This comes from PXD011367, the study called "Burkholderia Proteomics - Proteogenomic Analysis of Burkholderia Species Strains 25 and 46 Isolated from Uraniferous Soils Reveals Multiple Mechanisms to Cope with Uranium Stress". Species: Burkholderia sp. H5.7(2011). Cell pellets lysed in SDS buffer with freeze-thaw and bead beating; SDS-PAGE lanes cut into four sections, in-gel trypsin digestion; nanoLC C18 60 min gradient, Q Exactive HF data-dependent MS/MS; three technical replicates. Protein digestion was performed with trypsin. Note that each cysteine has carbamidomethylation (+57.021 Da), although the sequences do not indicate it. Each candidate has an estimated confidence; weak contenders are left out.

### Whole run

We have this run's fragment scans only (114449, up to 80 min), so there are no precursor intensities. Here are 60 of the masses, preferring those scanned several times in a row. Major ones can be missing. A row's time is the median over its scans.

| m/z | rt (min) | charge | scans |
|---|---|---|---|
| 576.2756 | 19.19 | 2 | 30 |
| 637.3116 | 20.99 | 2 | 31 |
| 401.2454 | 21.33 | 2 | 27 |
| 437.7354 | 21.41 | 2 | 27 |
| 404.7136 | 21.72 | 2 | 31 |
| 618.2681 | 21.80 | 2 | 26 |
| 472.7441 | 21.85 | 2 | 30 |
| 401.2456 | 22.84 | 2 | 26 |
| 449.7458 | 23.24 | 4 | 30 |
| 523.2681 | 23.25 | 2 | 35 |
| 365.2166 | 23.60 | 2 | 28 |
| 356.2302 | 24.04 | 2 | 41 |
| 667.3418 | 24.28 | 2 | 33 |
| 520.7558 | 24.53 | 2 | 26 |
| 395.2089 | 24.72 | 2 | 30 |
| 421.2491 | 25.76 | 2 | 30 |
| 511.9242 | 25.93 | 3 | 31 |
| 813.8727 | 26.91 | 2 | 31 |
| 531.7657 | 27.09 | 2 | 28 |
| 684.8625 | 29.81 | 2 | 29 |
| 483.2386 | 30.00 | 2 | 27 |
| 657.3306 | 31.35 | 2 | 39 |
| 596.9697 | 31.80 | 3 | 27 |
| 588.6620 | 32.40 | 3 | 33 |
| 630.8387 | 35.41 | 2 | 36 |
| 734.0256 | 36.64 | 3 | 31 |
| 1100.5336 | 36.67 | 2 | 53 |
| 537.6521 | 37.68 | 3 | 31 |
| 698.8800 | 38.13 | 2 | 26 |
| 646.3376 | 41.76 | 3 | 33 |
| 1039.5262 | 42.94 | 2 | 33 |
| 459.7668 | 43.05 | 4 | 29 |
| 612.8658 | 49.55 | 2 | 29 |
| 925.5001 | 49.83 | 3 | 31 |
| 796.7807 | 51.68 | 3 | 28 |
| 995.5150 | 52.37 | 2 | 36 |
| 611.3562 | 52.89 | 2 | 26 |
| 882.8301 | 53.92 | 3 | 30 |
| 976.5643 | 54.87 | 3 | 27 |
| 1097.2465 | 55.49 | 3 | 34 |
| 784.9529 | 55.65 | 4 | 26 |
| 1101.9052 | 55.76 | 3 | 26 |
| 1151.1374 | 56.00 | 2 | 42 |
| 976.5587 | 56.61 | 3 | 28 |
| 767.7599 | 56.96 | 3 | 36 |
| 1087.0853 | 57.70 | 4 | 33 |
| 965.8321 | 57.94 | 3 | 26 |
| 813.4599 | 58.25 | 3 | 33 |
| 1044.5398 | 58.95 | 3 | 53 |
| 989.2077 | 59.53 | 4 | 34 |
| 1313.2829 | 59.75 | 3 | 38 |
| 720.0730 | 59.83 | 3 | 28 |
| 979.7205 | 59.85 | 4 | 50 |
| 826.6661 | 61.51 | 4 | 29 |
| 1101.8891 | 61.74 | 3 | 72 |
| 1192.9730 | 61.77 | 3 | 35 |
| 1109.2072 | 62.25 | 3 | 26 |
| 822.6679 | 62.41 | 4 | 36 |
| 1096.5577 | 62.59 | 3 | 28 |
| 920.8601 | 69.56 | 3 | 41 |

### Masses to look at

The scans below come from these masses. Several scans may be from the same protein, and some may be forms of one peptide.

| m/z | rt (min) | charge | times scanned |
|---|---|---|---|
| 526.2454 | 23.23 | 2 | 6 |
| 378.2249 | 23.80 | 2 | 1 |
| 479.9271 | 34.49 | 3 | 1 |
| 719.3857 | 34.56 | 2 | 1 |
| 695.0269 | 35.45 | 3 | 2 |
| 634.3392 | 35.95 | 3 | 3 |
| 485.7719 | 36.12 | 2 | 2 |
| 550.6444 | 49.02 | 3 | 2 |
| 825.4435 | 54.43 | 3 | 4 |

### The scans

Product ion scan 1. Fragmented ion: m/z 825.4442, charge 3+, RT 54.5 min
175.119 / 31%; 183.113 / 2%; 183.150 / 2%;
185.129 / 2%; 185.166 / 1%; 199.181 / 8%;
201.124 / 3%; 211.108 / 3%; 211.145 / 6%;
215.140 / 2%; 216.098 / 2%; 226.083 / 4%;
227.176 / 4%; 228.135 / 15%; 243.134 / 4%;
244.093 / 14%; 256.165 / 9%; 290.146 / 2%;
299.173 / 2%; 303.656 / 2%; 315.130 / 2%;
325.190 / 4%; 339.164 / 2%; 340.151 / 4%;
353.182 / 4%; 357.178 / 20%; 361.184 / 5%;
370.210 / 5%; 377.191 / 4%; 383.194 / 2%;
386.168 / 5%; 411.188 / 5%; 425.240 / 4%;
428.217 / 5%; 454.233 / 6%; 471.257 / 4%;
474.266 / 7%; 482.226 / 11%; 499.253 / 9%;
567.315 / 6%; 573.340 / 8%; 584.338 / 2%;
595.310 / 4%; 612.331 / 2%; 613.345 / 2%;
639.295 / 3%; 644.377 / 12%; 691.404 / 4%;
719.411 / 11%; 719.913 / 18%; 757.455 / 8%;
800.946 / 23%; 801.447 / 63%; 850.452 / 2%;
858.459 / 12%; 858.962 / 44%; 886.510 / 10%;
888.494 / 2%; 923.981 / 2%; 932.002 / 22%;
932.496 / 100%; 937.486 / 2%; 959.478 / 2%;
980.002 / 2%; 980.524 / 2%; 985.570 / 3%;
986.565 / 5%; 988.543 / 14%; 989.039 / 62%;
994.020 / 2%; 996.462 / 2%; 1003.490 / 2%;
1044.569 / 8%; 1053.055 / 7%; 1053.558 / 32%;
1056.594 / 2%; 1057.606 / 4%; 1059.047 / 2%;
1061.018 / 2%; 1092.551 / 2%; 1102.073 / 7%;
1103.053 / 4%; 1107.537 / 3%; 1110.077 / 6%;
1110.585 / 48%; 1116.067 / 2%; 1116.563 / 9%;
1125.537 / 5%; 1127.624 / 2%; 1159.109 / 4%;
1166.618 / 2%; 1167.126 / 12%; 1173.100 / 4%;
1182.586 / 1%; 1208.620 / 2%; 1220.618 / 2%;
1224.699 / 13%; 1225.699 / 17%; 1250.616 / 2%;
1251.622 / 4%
Interpreted peaks: 175.119 is y1, 290.146 is y2, 361.184 is y3, 474.266 is y4, 573.340 is y5, 644.377 is y6, 757.455 is y7, 886.510 is y8, 985.570 is y9, 1056.594 is y10, 1224.699 is y12, 719.411 is y14(2+), 800.946 is y15(2+), 858.459 is y16(2+), 932.002 is y17(2+), 988.543 is y18(2+), 1053.055 is y19(2+), 1110.077 is y20(2+), 1166.618 is y21(2+), 256.165 is b3, 370.210 is b4, 499.253 is b5, 612.331 is b6, 1250.616 is b11, 353.182 is b4-NH3, 482.226 is b5-NH3, 595.310 is b6-NH3, 471.257 is a5, 584.338 is a6, 299.173 is ALN internal, 339.164 is LNE-H2O internal, 357.178 is LNE internal, 377.191 is YGR internal, 428.217 is ALNE internal, 719.913 is y14(2+)+i, 1225.699 is y12+i
Top candidate: AALNELFDYGRPAAVELAVLADR (prob. 99%)
From: Uracil phosphoribosyltransferase (DF015_13050, A0A125G919, Burkholderia ubonensis)

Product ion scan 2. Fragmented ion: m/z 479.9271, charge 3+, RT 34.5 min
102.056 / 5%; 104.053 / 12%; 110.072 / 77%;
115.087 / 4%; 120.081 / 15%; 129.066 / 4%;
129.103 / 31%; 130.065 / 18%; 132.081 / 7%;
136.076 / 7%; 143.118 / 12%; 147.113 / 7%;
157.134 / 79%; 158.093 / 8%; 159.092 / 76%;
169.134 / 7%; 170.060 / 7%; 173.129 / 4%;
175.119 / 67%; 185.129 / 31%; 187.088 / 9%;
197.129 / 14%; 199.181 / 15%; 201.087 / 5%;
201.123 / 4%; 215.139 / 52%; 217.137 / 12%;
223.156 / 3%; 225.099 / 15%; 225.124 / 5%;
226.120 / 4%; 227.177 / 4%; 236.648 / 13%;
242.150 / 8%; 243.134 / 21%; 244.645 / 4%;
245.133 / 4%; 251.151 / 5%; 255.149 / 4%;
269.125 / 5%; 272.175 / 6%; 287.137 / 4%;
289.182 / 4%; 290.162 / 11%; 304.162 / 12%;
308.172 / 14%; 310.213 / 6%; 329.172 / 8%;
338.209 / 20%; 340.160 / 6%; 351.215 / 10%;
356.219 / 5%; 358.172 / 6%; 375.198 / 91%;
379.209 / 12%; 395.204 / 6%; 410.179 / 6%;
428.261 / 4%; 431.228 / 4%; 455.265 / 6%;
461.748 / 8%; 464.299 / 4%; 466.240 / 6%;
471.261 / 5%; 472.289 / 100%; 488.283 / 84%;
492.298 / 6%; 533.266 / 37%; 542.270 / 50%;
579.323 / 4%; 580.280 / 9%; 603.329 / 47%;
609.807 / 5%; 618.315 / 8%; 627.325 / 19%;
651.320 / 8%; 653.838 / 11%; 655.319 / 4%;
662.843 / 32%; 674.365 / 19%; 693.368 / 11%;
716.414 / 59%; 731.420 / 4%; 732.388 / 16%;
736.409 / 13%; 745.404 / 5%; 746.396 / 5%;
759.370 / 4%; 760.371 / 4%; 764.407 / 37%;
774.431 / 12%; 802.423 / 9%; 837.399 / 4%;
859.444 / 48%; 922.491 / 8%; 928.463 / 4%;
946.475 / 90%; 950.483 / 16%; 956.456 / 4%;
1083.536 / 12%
Interpreted peaks: 175.119 is y1, 304.162 is y2, 375.198 is y3, 488.283 is y4, 244.645 is y4(2+), 674.365 is y5, 745.404 is y6, 802.423 is y7, 859.444 is y8, 946.475 is y9, 1083.536 is y10, 542.270 is y10(2+), 627.325 is y12(2+), 662.843 is y13(2+), 185.129 is b2, 242.150 is b3, 492.298 is b5, 579.323 is b6, 693.368 is b8, 764.407 is b9, 950.483 is b10, 158.093 is y1-NH3, 287.137 is y2-NH3, 358.172 is y3-NH3, 471.261 is y4-NH3, 329.172 is y5-NH3(2+), 928.463 is y9-H2O, 533.266 is y10-H2O(2+), 618.315 is y12-H2O(2+), 653.838 is y13-H2O(2+), 746.396 is b9-H2O, 157.134 is a2, 464.299 is a5, 736.409 is a9, 922.491 is a10, 129.066 is AG internal, 201.087 is AE internal, 223.156 is IH-CO internal, 225.099 is HS internal, 251.151 is IH internal, 308.172 is GIH internal, 379.209 is AGIH internal, 395.204 is GIHS internal, 102.056 is E immonium, 110.072 is H immonium, 159.092 is W immonium
Top candidate: LAGIHSGGAWLAER (prob. 99%)
From: Uracil phosphoribosyltransferase (DF015_13050, A0A125G919, Burkholderia ubonensis)
Likely co-fragmented peptide: EIIMPTVR, 2+, precursor 479.77. Ions: 243.134 is b2, 356.219 is b3, 472.289 is y4, 603.329 is y5, 716.414 is y6

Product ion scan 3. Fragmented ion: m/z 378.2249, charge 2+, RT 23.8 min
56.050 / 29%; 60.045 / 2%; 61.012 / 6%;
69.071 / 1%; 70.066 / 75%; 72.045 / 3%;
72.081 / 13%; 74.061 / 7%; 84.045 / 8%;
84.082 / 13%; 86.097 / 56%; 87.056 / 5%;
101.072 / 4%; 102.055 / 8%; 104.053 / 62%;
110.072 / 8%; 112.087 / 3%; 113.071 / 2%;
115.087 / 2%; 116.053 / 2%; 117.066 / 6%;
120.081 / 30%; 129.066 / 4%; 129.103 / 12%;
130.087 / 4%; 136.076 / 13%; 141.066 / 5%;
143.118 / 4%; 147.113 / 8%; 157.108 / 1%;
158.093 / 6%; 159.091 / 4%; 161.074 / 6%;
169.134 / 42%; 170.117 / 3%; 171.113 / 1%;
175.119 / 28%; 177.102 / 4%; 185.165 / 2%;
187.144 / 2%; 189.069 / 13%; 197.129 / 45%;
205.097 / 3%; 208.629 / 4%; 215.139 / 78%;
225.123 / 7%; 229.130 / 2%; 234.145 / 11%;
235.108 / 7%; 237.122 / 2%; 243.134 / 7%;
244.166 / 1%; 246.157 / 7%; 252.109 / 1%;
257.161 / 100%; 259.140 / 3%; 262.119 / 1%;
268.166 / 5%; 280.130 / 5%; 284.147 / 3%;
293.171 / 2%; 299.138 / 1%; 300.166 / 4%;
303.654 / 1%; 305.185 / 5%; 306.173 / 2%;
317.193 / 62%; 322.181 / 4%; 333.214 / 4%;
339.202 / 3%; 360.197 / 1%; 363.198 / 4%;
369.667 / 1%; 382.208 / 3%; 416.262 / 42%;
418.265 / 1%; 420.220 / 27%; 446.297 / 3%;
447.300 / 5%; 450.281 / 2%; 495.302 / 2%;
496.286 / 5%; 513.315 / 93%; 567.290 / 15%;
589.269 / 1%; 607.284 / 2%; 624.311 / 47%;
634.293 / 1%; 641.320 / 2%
Interpreted peaks: 175.119 is y1, 246.157 is y2, 317.193 is y3, 416.262 is y4, 513.315 is y5, 257.161 is y5(2+), 243.134 is b2, 157.108 is y1-H2O, 158.093 is y1-NH3, 229.130 is y2-NH3, 300.166 is y3-NH3, 496.286 is y5-NH3, 225.123 is b2-H2O, 102.055 is a1, 215.139 is a2, 143.118 is VA-CO internal, 169.134 is PV-CO internal, 171.113 is VA internal, 197.129 is PV internal, 268.166 is PVA internal, 339.202 is PVAA internal, 70.066 is P immonium, 72.081 is V immonium, 84.045 is E-H2O immonium, 86.097 is L/I immonium, 112.087 is R-NH3 immonium
Top candidate: ELPVAAR (prob. 85%)
From: Uracil phosphoribosyltransferase (DF015_13050, A0A125G919, Burkholderia ubonensis)
Likely co-fragmented peptide: MGFGSTR, 2+, precursor 378.18. Ions: 189.069 is b2, 363.198 is y3, 420.220 is y4, 567.290 is y5, 624.311 is y6

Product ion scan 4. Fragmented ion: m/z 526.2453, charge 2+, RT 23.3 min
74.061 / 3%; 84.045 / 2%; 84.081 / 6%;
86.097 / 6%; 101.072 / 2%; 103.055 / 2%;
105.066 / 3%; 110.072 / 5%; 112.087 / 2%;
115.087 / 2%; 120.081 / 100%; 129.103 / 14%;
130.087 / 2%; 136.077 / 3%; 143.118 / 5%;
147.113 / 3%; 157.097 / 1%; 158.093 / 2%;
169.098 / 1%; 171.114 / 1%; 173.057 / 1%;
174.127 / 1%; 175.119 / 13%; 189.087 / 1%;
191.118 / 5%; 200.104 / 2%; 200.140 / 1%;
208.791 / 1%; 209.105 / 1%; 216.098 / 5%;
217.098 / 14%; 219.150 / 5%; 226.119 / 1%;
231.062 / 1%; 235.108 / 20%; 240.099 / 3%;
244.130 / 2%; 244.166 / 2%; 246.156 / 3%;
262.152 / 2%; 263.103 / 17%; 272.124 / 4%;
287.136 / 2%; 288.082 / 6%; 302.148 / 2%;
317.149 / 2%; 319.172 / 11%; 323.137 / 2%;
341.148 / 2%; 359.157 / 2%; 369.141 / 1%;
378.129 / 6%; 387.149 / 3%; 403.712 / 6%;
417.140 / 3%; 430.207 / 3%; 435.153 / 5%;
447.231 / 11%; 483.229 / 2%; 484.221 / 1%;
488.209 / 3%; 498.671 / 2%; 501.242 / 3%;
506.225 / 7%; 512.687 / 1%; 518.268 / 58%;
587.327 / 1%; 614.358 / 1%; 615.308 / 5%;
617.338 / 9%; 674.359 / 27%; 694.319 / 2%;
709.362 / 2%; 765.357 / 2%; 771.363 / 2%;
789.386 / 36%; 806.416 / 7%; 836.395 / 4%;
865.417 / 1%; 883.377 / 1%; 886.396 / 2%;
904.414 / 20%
Interpreted peaks: 175.119 is y1, 262.152 is y2, 319.172 is y3, 447.231 is y4, 518.268 is y5, 617.338 is y6, 674.359 is y7, 789.386 is y8, 904.414 is y9, 263.103 is b2, 378.129 is b3, 435.153 is b4, 158.093 is y1-NH3, 302.148 is y3-NH3, 430.207 is y4-NH3, 501.242 is y5-NH3, 886.396 is y9-H2O, 417.140 is b4-H2O, 235.108 is a2, 129.103 is GV-CO internal, 143.118 is VA-CO internal, 157.097 is GV internal, 171.114 is VA internal, 173.057 is DG internal, 200.104 is AQ internal, 231.062 is DD internal, 272.124 is DGV internal, 288.082 is DDG internal, 387.149 is DDGV internal, 84.045 is Q-NH3 immonium, 101.072 is Q immonium, 112.087 is R-NH3 immonium, 120.081 is F immonium
Top candidate: FDDGVAQGSR (prob. 99%)
From: Porin (WK57_34270, A0AA40R6F8, Burkholderia ubonensis)

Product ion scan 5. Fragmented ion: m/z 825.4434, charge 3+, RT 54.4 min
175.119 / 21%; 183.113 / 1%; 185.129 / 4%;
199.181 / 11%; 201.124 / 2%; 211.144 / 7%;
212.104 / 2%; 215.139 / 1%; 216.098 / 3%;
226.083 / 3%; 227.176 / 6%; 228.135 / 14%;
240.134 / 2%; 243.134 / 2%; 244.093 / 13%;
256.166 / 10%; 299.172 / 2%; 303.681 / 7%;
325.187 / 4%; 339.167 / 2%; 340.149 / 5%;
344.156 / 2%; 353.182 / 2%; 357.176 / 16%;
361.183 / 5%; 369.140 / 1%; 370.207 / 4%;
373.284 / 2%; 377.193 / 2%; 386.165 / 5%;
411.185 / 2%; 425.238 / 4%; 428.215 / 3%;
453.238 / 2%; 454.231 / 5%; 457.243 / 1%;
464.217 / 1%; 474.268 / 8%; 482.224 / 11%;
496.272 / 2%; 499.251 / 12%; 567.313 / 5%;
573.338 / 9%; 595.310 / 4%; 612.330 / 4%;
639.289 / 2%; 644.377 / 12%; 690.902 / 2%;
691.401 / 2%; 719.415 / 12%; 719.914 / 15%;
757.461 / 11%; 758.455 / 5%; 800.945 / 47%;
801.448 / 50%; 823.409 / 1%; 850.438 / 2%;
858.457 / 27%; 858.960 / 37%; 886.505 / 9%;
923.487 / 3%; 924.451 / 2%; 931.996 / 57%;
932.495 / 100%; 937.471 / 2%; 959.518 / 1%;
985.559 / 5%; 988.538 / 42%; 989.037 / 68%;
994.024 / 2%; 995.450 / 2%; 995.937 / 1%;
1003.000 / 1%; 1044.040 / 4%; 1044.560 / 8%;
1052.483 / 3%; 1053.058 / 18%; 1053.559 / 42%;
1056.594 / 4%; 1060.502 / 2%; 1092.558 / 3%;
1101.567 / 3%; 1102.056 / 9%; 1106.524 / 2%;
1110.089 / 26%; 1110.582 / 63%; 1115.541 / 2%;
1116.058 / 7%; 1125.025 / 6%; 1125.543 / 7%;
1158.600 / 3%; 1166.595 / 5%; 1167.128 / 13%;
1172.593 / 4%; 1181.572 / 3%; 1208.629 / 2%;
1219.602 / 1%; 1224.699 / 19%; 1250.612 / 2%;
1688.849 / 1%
Same precursor as scan 1 and at about the same time. The peaks in common include that scan's y12, y14(2+), y15(2+), y16(2+), y17(2+), y18(2+), y19(2+) and y20(2+).
Interpreted peaks: 175.119 is y1, 361.183 is y3, 474.268 is y4, 573.338 is y5, 644.377 is y6, 757.461 is y7, 886.505 is y8, 985.559 is y9, 1056.594 is y10, 1224.699 is y12, 690.902 is y13(2+), 719.415 is y14(2+), 800.945 is y15(2+), 858.457 is y16(2+), 931.996 is y17(2+), 988.538 is y18(2+), 1053.058 is y19(2+), 1110.089 is y20(2+), 256.166 is b3, 370.207 is b4, 499.251 is b5, 612.330 is b6, 1250.612 is b11, 344.156 is y3-NH3, 457.243 is y4-NH3, 923.487 is y17-NH3(2+), 1044.040 is y19-H2O(2+), 1044.560 is y19-NH3(2+), 1101.567 is y20-NH3(2+), 353.182 is b4-NH3, 482.224 is b5-NH3, 595.310 is b6-NH3, 850.438 is b16-H2O(2+), 240.134 is PAA internal, 299.172 is ALN internal, 339.167 is LNE-H2O internal, 357.176 is LNE internal, 377.193 is YGR internal, 428.215 is ALNE internal, 691.401 is y13(2+)+i, 719.914 is y14(2+)+i, 801.448 is y15(2+)+i, 858.960 is y16(2+)+i, 932.495 is y17(2+)+i, 989.037 is y18(2+)+i, 1053.559 is y19(2+)+i, 1110.582 is y20(2+)+i
Top candidate: AALNELFDYGRPAAVELAVLADR (prob. 99%)
From: Uracil phosphoribosyltransferase (DF015_13050, A0A125G919, Burkholderia ubonensis)

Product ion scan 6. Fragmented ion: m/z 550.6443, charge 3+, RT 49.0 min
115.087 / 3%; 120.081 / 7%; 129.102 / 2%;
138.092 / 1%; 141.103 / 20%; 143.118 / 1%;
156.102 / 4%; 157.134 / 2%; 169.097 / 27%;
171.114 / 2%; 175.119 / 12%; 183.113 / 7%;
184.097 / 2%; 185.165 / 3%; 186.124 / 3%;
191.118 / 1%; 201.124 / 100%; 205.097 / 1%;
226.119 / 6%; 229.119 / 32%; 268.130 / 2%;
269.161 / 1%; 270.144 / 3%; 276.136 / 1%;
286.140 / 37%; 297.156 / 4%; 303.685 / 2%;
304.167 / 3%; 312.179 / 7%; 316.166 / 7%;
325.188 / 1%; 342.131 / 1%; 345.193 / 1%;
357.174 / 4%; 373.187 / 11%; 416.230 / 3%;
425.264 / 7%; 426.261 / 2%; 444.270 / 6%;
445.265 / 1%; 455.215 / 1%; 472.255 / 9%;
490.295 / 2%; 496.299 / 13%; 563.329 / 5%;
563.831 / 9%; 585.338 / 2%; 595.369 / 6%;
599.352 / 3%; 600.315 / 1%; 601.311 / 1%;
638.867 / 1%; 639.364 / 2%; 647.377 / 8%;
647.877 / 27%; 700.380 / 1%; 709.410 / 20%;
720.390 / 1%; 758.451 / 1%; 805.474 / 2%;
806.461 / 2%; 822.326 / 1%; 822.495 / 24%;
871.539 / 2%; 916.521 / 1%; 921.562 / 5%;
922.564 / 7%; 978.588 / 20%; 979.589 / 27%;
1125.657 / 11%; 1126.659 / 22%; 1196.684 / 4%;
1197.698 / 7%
Interpreted peaks: none
Top candidate: no confident match

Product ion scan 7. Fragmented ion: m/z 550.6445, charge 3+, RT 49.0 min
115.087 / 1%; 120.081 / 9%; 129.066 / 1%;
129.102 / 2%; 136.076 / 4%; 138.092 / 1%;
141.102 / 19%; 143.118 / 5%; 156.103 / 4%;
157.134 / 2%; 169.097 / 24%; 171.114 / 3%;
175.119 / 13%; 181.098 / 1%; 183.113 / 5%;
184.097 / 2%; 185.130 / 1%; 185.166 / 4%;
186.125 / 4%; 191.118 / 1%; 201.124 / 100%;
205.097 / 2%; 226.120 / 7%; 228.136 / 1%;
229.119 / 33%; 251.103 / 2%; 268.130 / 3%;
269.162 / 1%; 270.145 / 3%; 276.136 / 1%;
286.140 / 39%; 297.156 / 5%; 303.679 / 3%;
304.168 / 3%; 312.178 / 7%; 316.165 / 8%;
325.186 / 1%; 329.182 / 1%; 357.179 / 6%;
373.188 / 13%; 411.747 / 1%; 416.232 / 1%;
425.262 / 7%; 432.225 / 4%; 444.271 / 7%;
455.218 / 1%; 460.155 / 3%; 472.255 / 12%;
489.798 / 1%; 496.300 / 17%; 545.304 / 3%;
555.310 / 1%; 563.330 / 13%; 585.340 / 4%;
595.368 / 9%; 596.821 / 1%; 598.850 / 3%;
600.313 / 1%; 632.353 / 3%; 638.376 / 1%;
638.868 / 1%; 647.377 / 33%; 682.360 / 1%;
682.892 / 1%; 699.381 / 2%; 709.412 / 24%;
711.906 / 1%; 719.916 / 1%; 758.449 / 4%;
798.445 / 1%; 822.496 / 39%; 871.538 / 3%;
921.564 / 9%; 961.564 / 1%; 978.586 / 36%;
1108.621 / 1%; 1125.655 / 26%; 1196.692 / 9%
Interpreted peaks: none
Top candidate: no reliable match

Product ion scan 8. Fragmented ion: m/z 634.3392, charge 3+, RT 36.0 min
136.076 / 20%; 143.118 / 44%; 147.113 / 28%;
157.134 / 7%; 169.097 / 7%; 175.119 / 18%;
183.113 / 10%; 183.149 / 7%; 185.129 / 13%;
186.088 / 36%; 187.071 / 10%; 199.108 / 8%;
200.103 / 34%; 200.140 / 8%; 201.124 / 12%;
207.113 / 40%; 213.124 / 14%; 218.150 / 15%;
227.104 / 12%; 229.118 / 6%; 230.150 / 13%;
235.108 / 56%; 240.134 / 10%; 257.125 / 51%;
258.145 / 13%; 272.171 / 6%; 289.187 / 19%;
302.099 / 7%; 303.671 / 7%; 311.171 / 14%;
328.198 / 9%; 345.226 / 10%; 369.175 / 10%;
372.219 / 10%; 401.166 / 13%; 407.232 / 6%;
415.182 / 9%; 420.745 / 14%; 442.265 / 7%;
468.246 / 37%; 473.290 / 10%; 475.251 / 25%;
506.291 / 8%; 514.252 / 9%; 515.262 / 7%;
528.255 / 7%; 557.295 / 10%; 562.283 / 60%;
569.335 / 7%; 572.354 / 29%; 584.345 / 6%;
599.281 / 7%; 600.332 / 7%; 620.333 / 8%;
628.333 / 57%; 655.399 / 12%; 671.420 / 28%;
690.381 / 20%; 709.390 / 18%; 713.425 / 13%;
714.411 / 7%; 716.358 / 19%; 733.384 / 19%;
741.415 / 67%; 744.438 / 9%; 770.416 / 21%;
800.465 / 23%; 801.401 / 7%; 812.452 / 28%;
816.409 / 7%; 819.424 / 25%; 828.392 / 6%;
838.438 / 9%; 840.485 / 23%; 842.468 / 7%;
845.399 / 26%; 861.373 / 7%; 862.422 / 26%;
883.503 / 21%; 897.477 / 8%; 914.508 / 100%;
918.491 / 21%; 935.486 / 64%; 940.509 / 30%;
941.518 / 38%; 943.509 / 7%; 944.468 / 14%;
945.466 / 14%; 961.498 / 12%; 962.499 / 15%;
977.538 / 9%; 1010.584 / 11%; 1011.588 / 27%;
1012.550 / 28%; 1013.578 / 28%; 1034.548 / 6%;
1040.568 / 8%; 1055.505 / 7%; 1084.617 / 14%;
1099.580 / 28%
Interpreted peaks: none
Top candidate: none found

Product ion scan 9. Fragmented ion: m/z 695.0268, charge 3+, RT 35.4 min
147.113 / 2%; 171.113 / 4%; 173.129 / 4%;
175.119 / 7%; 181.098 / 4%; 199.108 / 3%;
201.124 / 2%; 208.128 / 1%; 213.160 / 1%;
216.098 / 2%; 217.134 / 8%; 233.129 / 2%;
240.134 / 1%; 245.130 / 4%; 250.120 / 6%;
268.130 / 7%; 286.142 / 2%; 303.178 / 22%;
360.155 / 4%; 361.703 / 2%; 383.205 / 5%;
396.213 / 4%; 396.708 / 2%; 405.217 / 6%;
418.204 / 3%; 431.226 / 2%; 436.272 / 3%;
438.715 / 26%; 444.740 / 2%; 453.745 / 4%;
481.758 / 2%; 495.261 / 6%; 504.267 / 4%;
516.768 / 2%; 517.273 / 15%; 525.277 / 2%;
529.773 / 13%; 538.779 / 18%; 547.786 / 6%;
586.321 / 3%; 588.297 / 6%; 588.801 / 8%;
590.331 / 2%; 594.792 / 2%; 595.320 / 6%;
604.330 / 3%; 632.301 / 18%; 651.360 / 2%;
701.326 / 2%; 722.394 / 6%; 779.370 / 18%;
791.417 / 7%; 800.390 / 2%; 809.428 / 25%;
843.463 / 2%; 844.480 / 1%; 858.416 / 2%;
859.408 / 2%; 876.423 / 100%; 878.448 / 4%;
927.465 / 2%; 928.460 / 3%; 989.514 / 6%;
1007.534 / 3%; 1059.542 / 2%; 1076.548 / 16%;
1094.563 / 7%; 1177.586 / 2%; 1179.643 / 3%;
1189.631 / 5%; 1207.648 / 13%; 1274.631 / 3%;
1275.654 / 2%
Interpreted peaks: 175.119 is y1, 303.178 is y3, 418.204 is y4, 517.273 is y5, 632.301 is y6, 779.370 is y7, 876.423 is y8, 438.715 is y8(2+), 989.514 is y9, 495.261 is y9(2+), 1076.548 is y10, 538.779 is y10(2+), 1177.586 is y11, 1274.631 is y12, 436.272 is b4, 651.360 is b6, 722.394 is b7, 361.703 is b7(2+), 809.428 is b8, 405.217 is b8(2+), 453.745 is b9(2+), 1007.534 is b10, 504.267 is b10(2+), 1094.563 is b11, 547.786 is b11(2+), 1207.648 is b12, 604.330 is b12(2+), 858.416 is y8-H2O, 859.408 is y8-NH3, 529.773 is y10-H2O(2+), 791.417 is b8-H2O, 396.213 is b8-H2O(2+), 396.708 is b8-NH3(2+), 444.740 is b9-H2O(2+), 1189.631 is b12-H2O, 595.320 is b12-H2O(2+), 1179.643 is a12, 171.113 is GL internal, 173.129 is SL-CO internal, 181.098 is PT-H2O internal, 199.108 is PT internal, 201.124 is SL internal, 216.098 is SQ internal, 217.134 is PF-CO internal, 245.130 is PF internal, 268.130 is SPT-H2O internal, 286.142 is SPT internal, 360.155 is PFD internal
Top candidate: KGLHSQASPTSLPFDVDGAR (prob. 99%)
From: Uracil phosphoribosyltransferase (DF015_13050, A0A125G919, Burkholderia ubonensis)

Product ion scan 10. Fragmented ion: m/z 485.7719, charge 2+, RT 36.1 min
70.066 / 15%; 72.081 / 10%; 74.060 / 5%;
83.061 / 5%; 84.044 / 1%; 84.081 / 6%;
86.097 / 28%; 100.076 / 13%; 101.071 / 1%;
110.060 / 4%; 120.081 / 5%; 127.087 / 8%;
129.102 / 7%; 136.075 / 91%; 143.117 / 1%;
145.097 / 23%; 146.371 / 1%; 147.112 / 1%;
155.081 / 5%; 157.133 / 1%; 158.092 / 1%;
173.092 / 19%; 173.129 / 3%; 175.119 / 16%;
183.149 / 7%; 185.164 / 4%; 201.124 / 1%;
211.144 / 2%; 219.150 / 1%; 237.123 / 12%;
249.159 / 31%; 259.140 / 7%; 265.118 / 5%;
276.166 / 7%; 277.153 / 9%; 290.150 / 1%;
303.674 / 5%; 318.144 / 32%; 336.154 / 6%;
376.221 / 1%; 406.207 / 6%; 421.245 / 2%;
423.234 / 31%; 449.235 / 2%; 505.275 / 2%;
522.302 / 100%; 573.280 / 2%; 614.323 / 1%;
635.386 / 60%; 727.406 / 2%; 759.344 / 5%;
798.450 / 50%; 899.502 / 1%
Interpreted peaks: 175.119 is y1, 276.166 is y2, 423.234 is y3, 522.302 is y4, 635.386 is y5, 798.450 is y6, 899.502 is y7, 173.092 is b2, 336.154 is b3, 449.235 is b4, 158.092 is y1-NH3, 259.140 is y2-NH3, 406.207 is y3-NH3, 505.275 is y4-NH3, 155.081 is b2-H2O, 318.144 is b3-H2O, 145.097 is a2, 421.245 is a4, 237.123 is TY-CO internal, 249.159 is YI-CO internal, 265.118 is TY internal, 277.153 is YI internal, 376.221 is YIV internal, 72.081 is V immonium, 74.060 is T immonium, 86.097 is L/I immonium, 120.081 is F immonium, 136.075 is Y immonium
Top candidate: ATYIVFTR (prob. 99%)
From: DUF1330 domain-containing protein (DM43_4358, A0AA89CFZ6, Burkholderia cepacia)

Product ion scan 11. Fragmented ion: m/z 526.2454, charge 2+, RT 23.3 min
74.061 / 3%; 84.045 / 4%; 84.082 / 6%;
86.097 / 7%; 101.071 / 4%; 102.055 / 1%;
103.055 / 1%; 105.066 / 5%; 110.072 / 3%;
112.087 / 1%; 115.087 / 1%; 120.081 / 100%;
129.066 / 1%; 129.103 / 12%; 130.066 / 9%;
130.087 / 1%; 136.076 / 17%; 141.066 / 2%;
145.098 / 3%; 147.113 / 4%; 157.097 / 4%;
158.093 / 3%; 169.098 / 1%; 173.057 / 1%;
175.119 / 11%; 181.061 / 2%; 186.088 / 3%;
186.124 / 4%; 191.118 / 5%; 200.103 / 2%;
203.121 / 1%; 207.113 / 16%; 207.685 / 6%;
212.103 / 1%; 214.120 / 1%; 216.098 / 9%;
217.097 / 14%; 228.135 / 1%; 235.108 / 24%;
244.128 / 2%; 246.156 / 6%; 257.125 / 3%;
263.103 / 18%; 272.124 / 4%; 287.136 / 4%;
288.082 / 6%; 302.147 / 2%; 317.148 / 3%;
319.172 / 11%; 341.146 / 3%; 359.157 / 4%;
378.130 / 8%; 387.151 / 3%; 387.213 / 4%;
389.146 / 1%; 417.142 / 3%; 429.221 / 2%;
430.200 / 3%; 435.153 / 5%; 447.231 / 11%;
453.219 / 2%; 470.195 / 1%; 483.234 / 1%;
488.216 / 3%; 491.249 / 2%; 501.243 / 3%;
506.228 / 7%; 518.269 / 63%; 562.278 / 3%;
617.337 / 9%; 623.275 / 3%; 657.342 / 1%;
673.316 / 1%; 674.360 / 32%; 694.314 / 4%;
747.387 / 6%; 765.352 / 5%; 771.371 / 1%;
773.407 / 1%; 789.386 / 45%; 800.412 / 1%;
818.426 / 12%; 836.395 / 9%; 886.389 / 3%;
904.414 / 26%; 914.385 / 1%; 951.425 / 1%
Same precursor as scan 4 and at about the same time. Recurring here: scan 4's y1, y3, y4, y5, y6, y7, y8 and y9.
Interpreted peaks: 175.119 is y1, 319.172 is y3, 447.231 is y4, 518.269 is y5, 617.337 is y6, 674.360 is y7, 789.386 is y8, 904.414 is y9, 263.103 is b2, 378.130 is b3, 435.153 is b4, 158.093 is y1-NH3, 302.147 is y3-NH3, 429.221 is y4-H2O, 430.200 is y4-NH3, 501.243 is y5-NH3, 771.371 is y8-H2O, 417.142 is b4-H2O, 235.108 is a2, 129.103 is GV-CO internal, 157.097 is GV internal, 173.057 is DG internal, 186.088 is QG internal, 200.103 is AQ internal, 228.135 is GVA internal, 257.125 is AQG internal, 272.124 is DGV internal, 288.082 is DDG internal, 387.151 is DDGV internal, 84.045 is Q-NH3 immonium, 101.071 is Q immonium, 112.087 is R-NH3 immonium, 120.081 is F immonium
Top candidate: FDDGVAQGSR (prob. 99%)
From: Porin (WK57_34270, A0AA40R6F8, Burkholderia ubonensis)

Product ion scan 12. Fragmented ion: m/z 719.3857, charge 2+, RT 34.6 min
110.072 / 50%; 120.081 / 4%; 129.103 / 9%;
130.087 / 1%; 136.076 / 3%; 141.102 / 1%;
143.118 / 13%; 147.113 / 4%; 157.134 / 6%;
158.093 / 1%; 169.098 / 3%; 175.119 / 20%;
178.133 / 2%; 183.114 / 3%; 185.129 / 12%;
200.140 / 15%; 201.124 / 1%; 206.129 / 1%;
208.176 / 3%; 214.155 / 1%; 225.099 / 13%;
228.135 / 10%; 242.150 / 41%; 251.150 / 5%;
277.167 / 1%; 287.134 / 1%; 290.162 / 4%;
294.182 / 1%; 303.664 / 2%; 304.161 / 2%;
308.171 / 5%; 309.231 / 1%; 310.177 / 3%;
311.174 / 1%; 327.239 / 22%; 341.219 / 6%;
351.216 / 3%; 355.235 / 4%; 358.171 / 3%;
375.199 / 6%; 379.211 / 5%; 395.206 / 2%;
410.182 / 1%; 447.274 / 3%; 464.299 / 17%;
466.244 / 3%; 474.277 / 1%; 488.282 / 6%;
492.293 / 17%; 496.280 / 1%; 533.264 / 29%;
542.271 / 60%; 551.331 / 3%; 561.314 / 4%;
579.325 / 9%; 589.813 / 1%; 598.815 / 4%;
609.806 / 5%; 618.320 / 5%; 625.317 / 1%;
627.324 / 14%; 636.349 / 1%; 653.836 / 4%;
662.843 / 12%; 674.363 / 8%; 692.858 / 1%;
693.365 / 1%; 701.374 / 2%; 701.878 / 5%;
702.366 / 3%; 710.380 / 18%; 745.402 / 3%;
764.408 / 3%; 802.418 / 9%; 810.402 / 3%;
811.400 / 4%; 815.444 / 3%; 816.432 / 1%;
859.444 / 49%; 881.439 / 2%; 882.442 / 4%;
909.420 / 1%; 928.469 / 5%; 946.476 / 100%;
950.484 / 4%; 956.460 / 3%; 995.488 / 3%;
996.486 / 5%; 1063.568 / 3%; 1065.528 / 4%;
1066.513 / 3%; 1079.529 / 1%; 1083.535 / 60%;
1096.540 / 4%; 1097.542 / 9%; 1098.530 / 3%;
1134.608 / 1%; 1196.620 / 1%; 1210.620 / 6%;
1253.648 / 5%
The same neutral mass as scan 2, in a different charge state and at about the same time. Recurring here: that scan's y6, y7, y8, y9, y10, y10(2+), y12(2+) and y13(2+).
Interpreted peaks: 175.119 is y1, 304.161 is y2, 375.199 is y3, 488.282 is y4, 674.363 is y5, 745.402 is y6, 802.418 is y7, 859.444 is y8, 946.476 is y9, 1083.535 is y10, 542.271 is y10(2+), 1196.620 is y11, 598.815 is y11(2+), 1253.648 is y12, 627.324 is y12(2+), 662.843 is y13(2+), 185.129 is b2, 242.150 is b3, 355.235 is b4, 492.293 is b5, 579.325 is b6, 636.349 is b7, 693.365 is b8, 764.408 is b9, 950.484 is b10, 1063.568 is b11, 1134.608 is b12, 158.093 is y1-NH3, 287.134 is y2-NH3, 358.171 is y3-NH3, 928.469 is y9-H2O, 1065.528 is y10-H2O, 1066.513 is y10-NH3, 533.264 is y10-H2O(2+), 589.813 is y11-H2O(2+), 618.320 is y12-H2O(2+), 653.836 is y13-H2O(2+), 561.314 is b6-H2O, 157.134 is a2, 214.155 is a3, 327.239 is a4, 464.299 is a5, 551.331 is a6, 710.380 is p-H2O(2+), 225.099 is HS internal, 251.150 is IH internal, 308.171 is GIH internal, 379.211 is AGIH internal, 395.206 is GIHS internal, 110.072 is H immonium
Top candidate: LAGIHSGGAWLAER (prob. 99%)
From: Uracil phosphoribosyltransferase (DF015_13050, A0A125G919, Burkholderia ubonensis)
Likely co-fragmented peptide: NLLTNAGQESVYK, 2+, precursor 718.87. Ions: 147.113 is y1, 228.135 is b2, 310.177 is y2, 341.219 is b3, 496.280 is y4, 625.317 is y5, 810.402 is y7, 881.439 is y8, 995.488 is y9

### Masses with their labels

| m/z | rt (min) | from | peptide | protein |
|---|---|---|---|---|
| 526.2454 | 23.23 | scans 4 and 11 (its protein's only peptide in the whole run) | FDDGVAQGSR | Porin (A0AA40R6F8) (rests on one peptide) |
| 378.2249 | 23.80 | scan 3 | ELPVAAR | Uracil phosphoribosyltransferase (A0A125G919) |
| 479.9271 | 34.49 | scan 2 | LAGIHSGGAWLAER | Uracil phosphoribosyltransferase (A0A125G919) |
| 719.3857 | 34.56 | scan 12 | LAGIHSGGAWLAER | Uracil phosphoribosyltransferase (A0A125G919) |
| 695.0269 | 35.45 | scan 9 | KGLHSQASPTSLPFDVDGAR | Uracil phosphoribosyltransferase (A0A125G919) |
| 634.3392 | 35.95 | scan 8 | unassigned | - |
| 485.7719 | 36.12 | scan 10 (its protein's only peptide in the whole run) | ATYIVFTR | DUF1330 domain-containing protein (A0AA89CFZ6) (rests on one peptide) |
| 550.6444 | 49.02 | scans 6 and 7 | unassigned | - |
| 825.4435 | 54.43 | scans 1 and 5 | AALNELFDYGRPAAVELAVLADR | Uracil phosphoribosyltransferase (A0A125G919) |

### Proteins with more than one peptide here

- Scans 1, 2, 3, 5, 9 and 12: 4 peptides of Uracil phosphoribosyltransferase (DF015_13050, A0A125G919, Burkholderia ubonensis). These scans cover residues 33-46, 71-90, 106-128 and 132-138 of its 171 residues.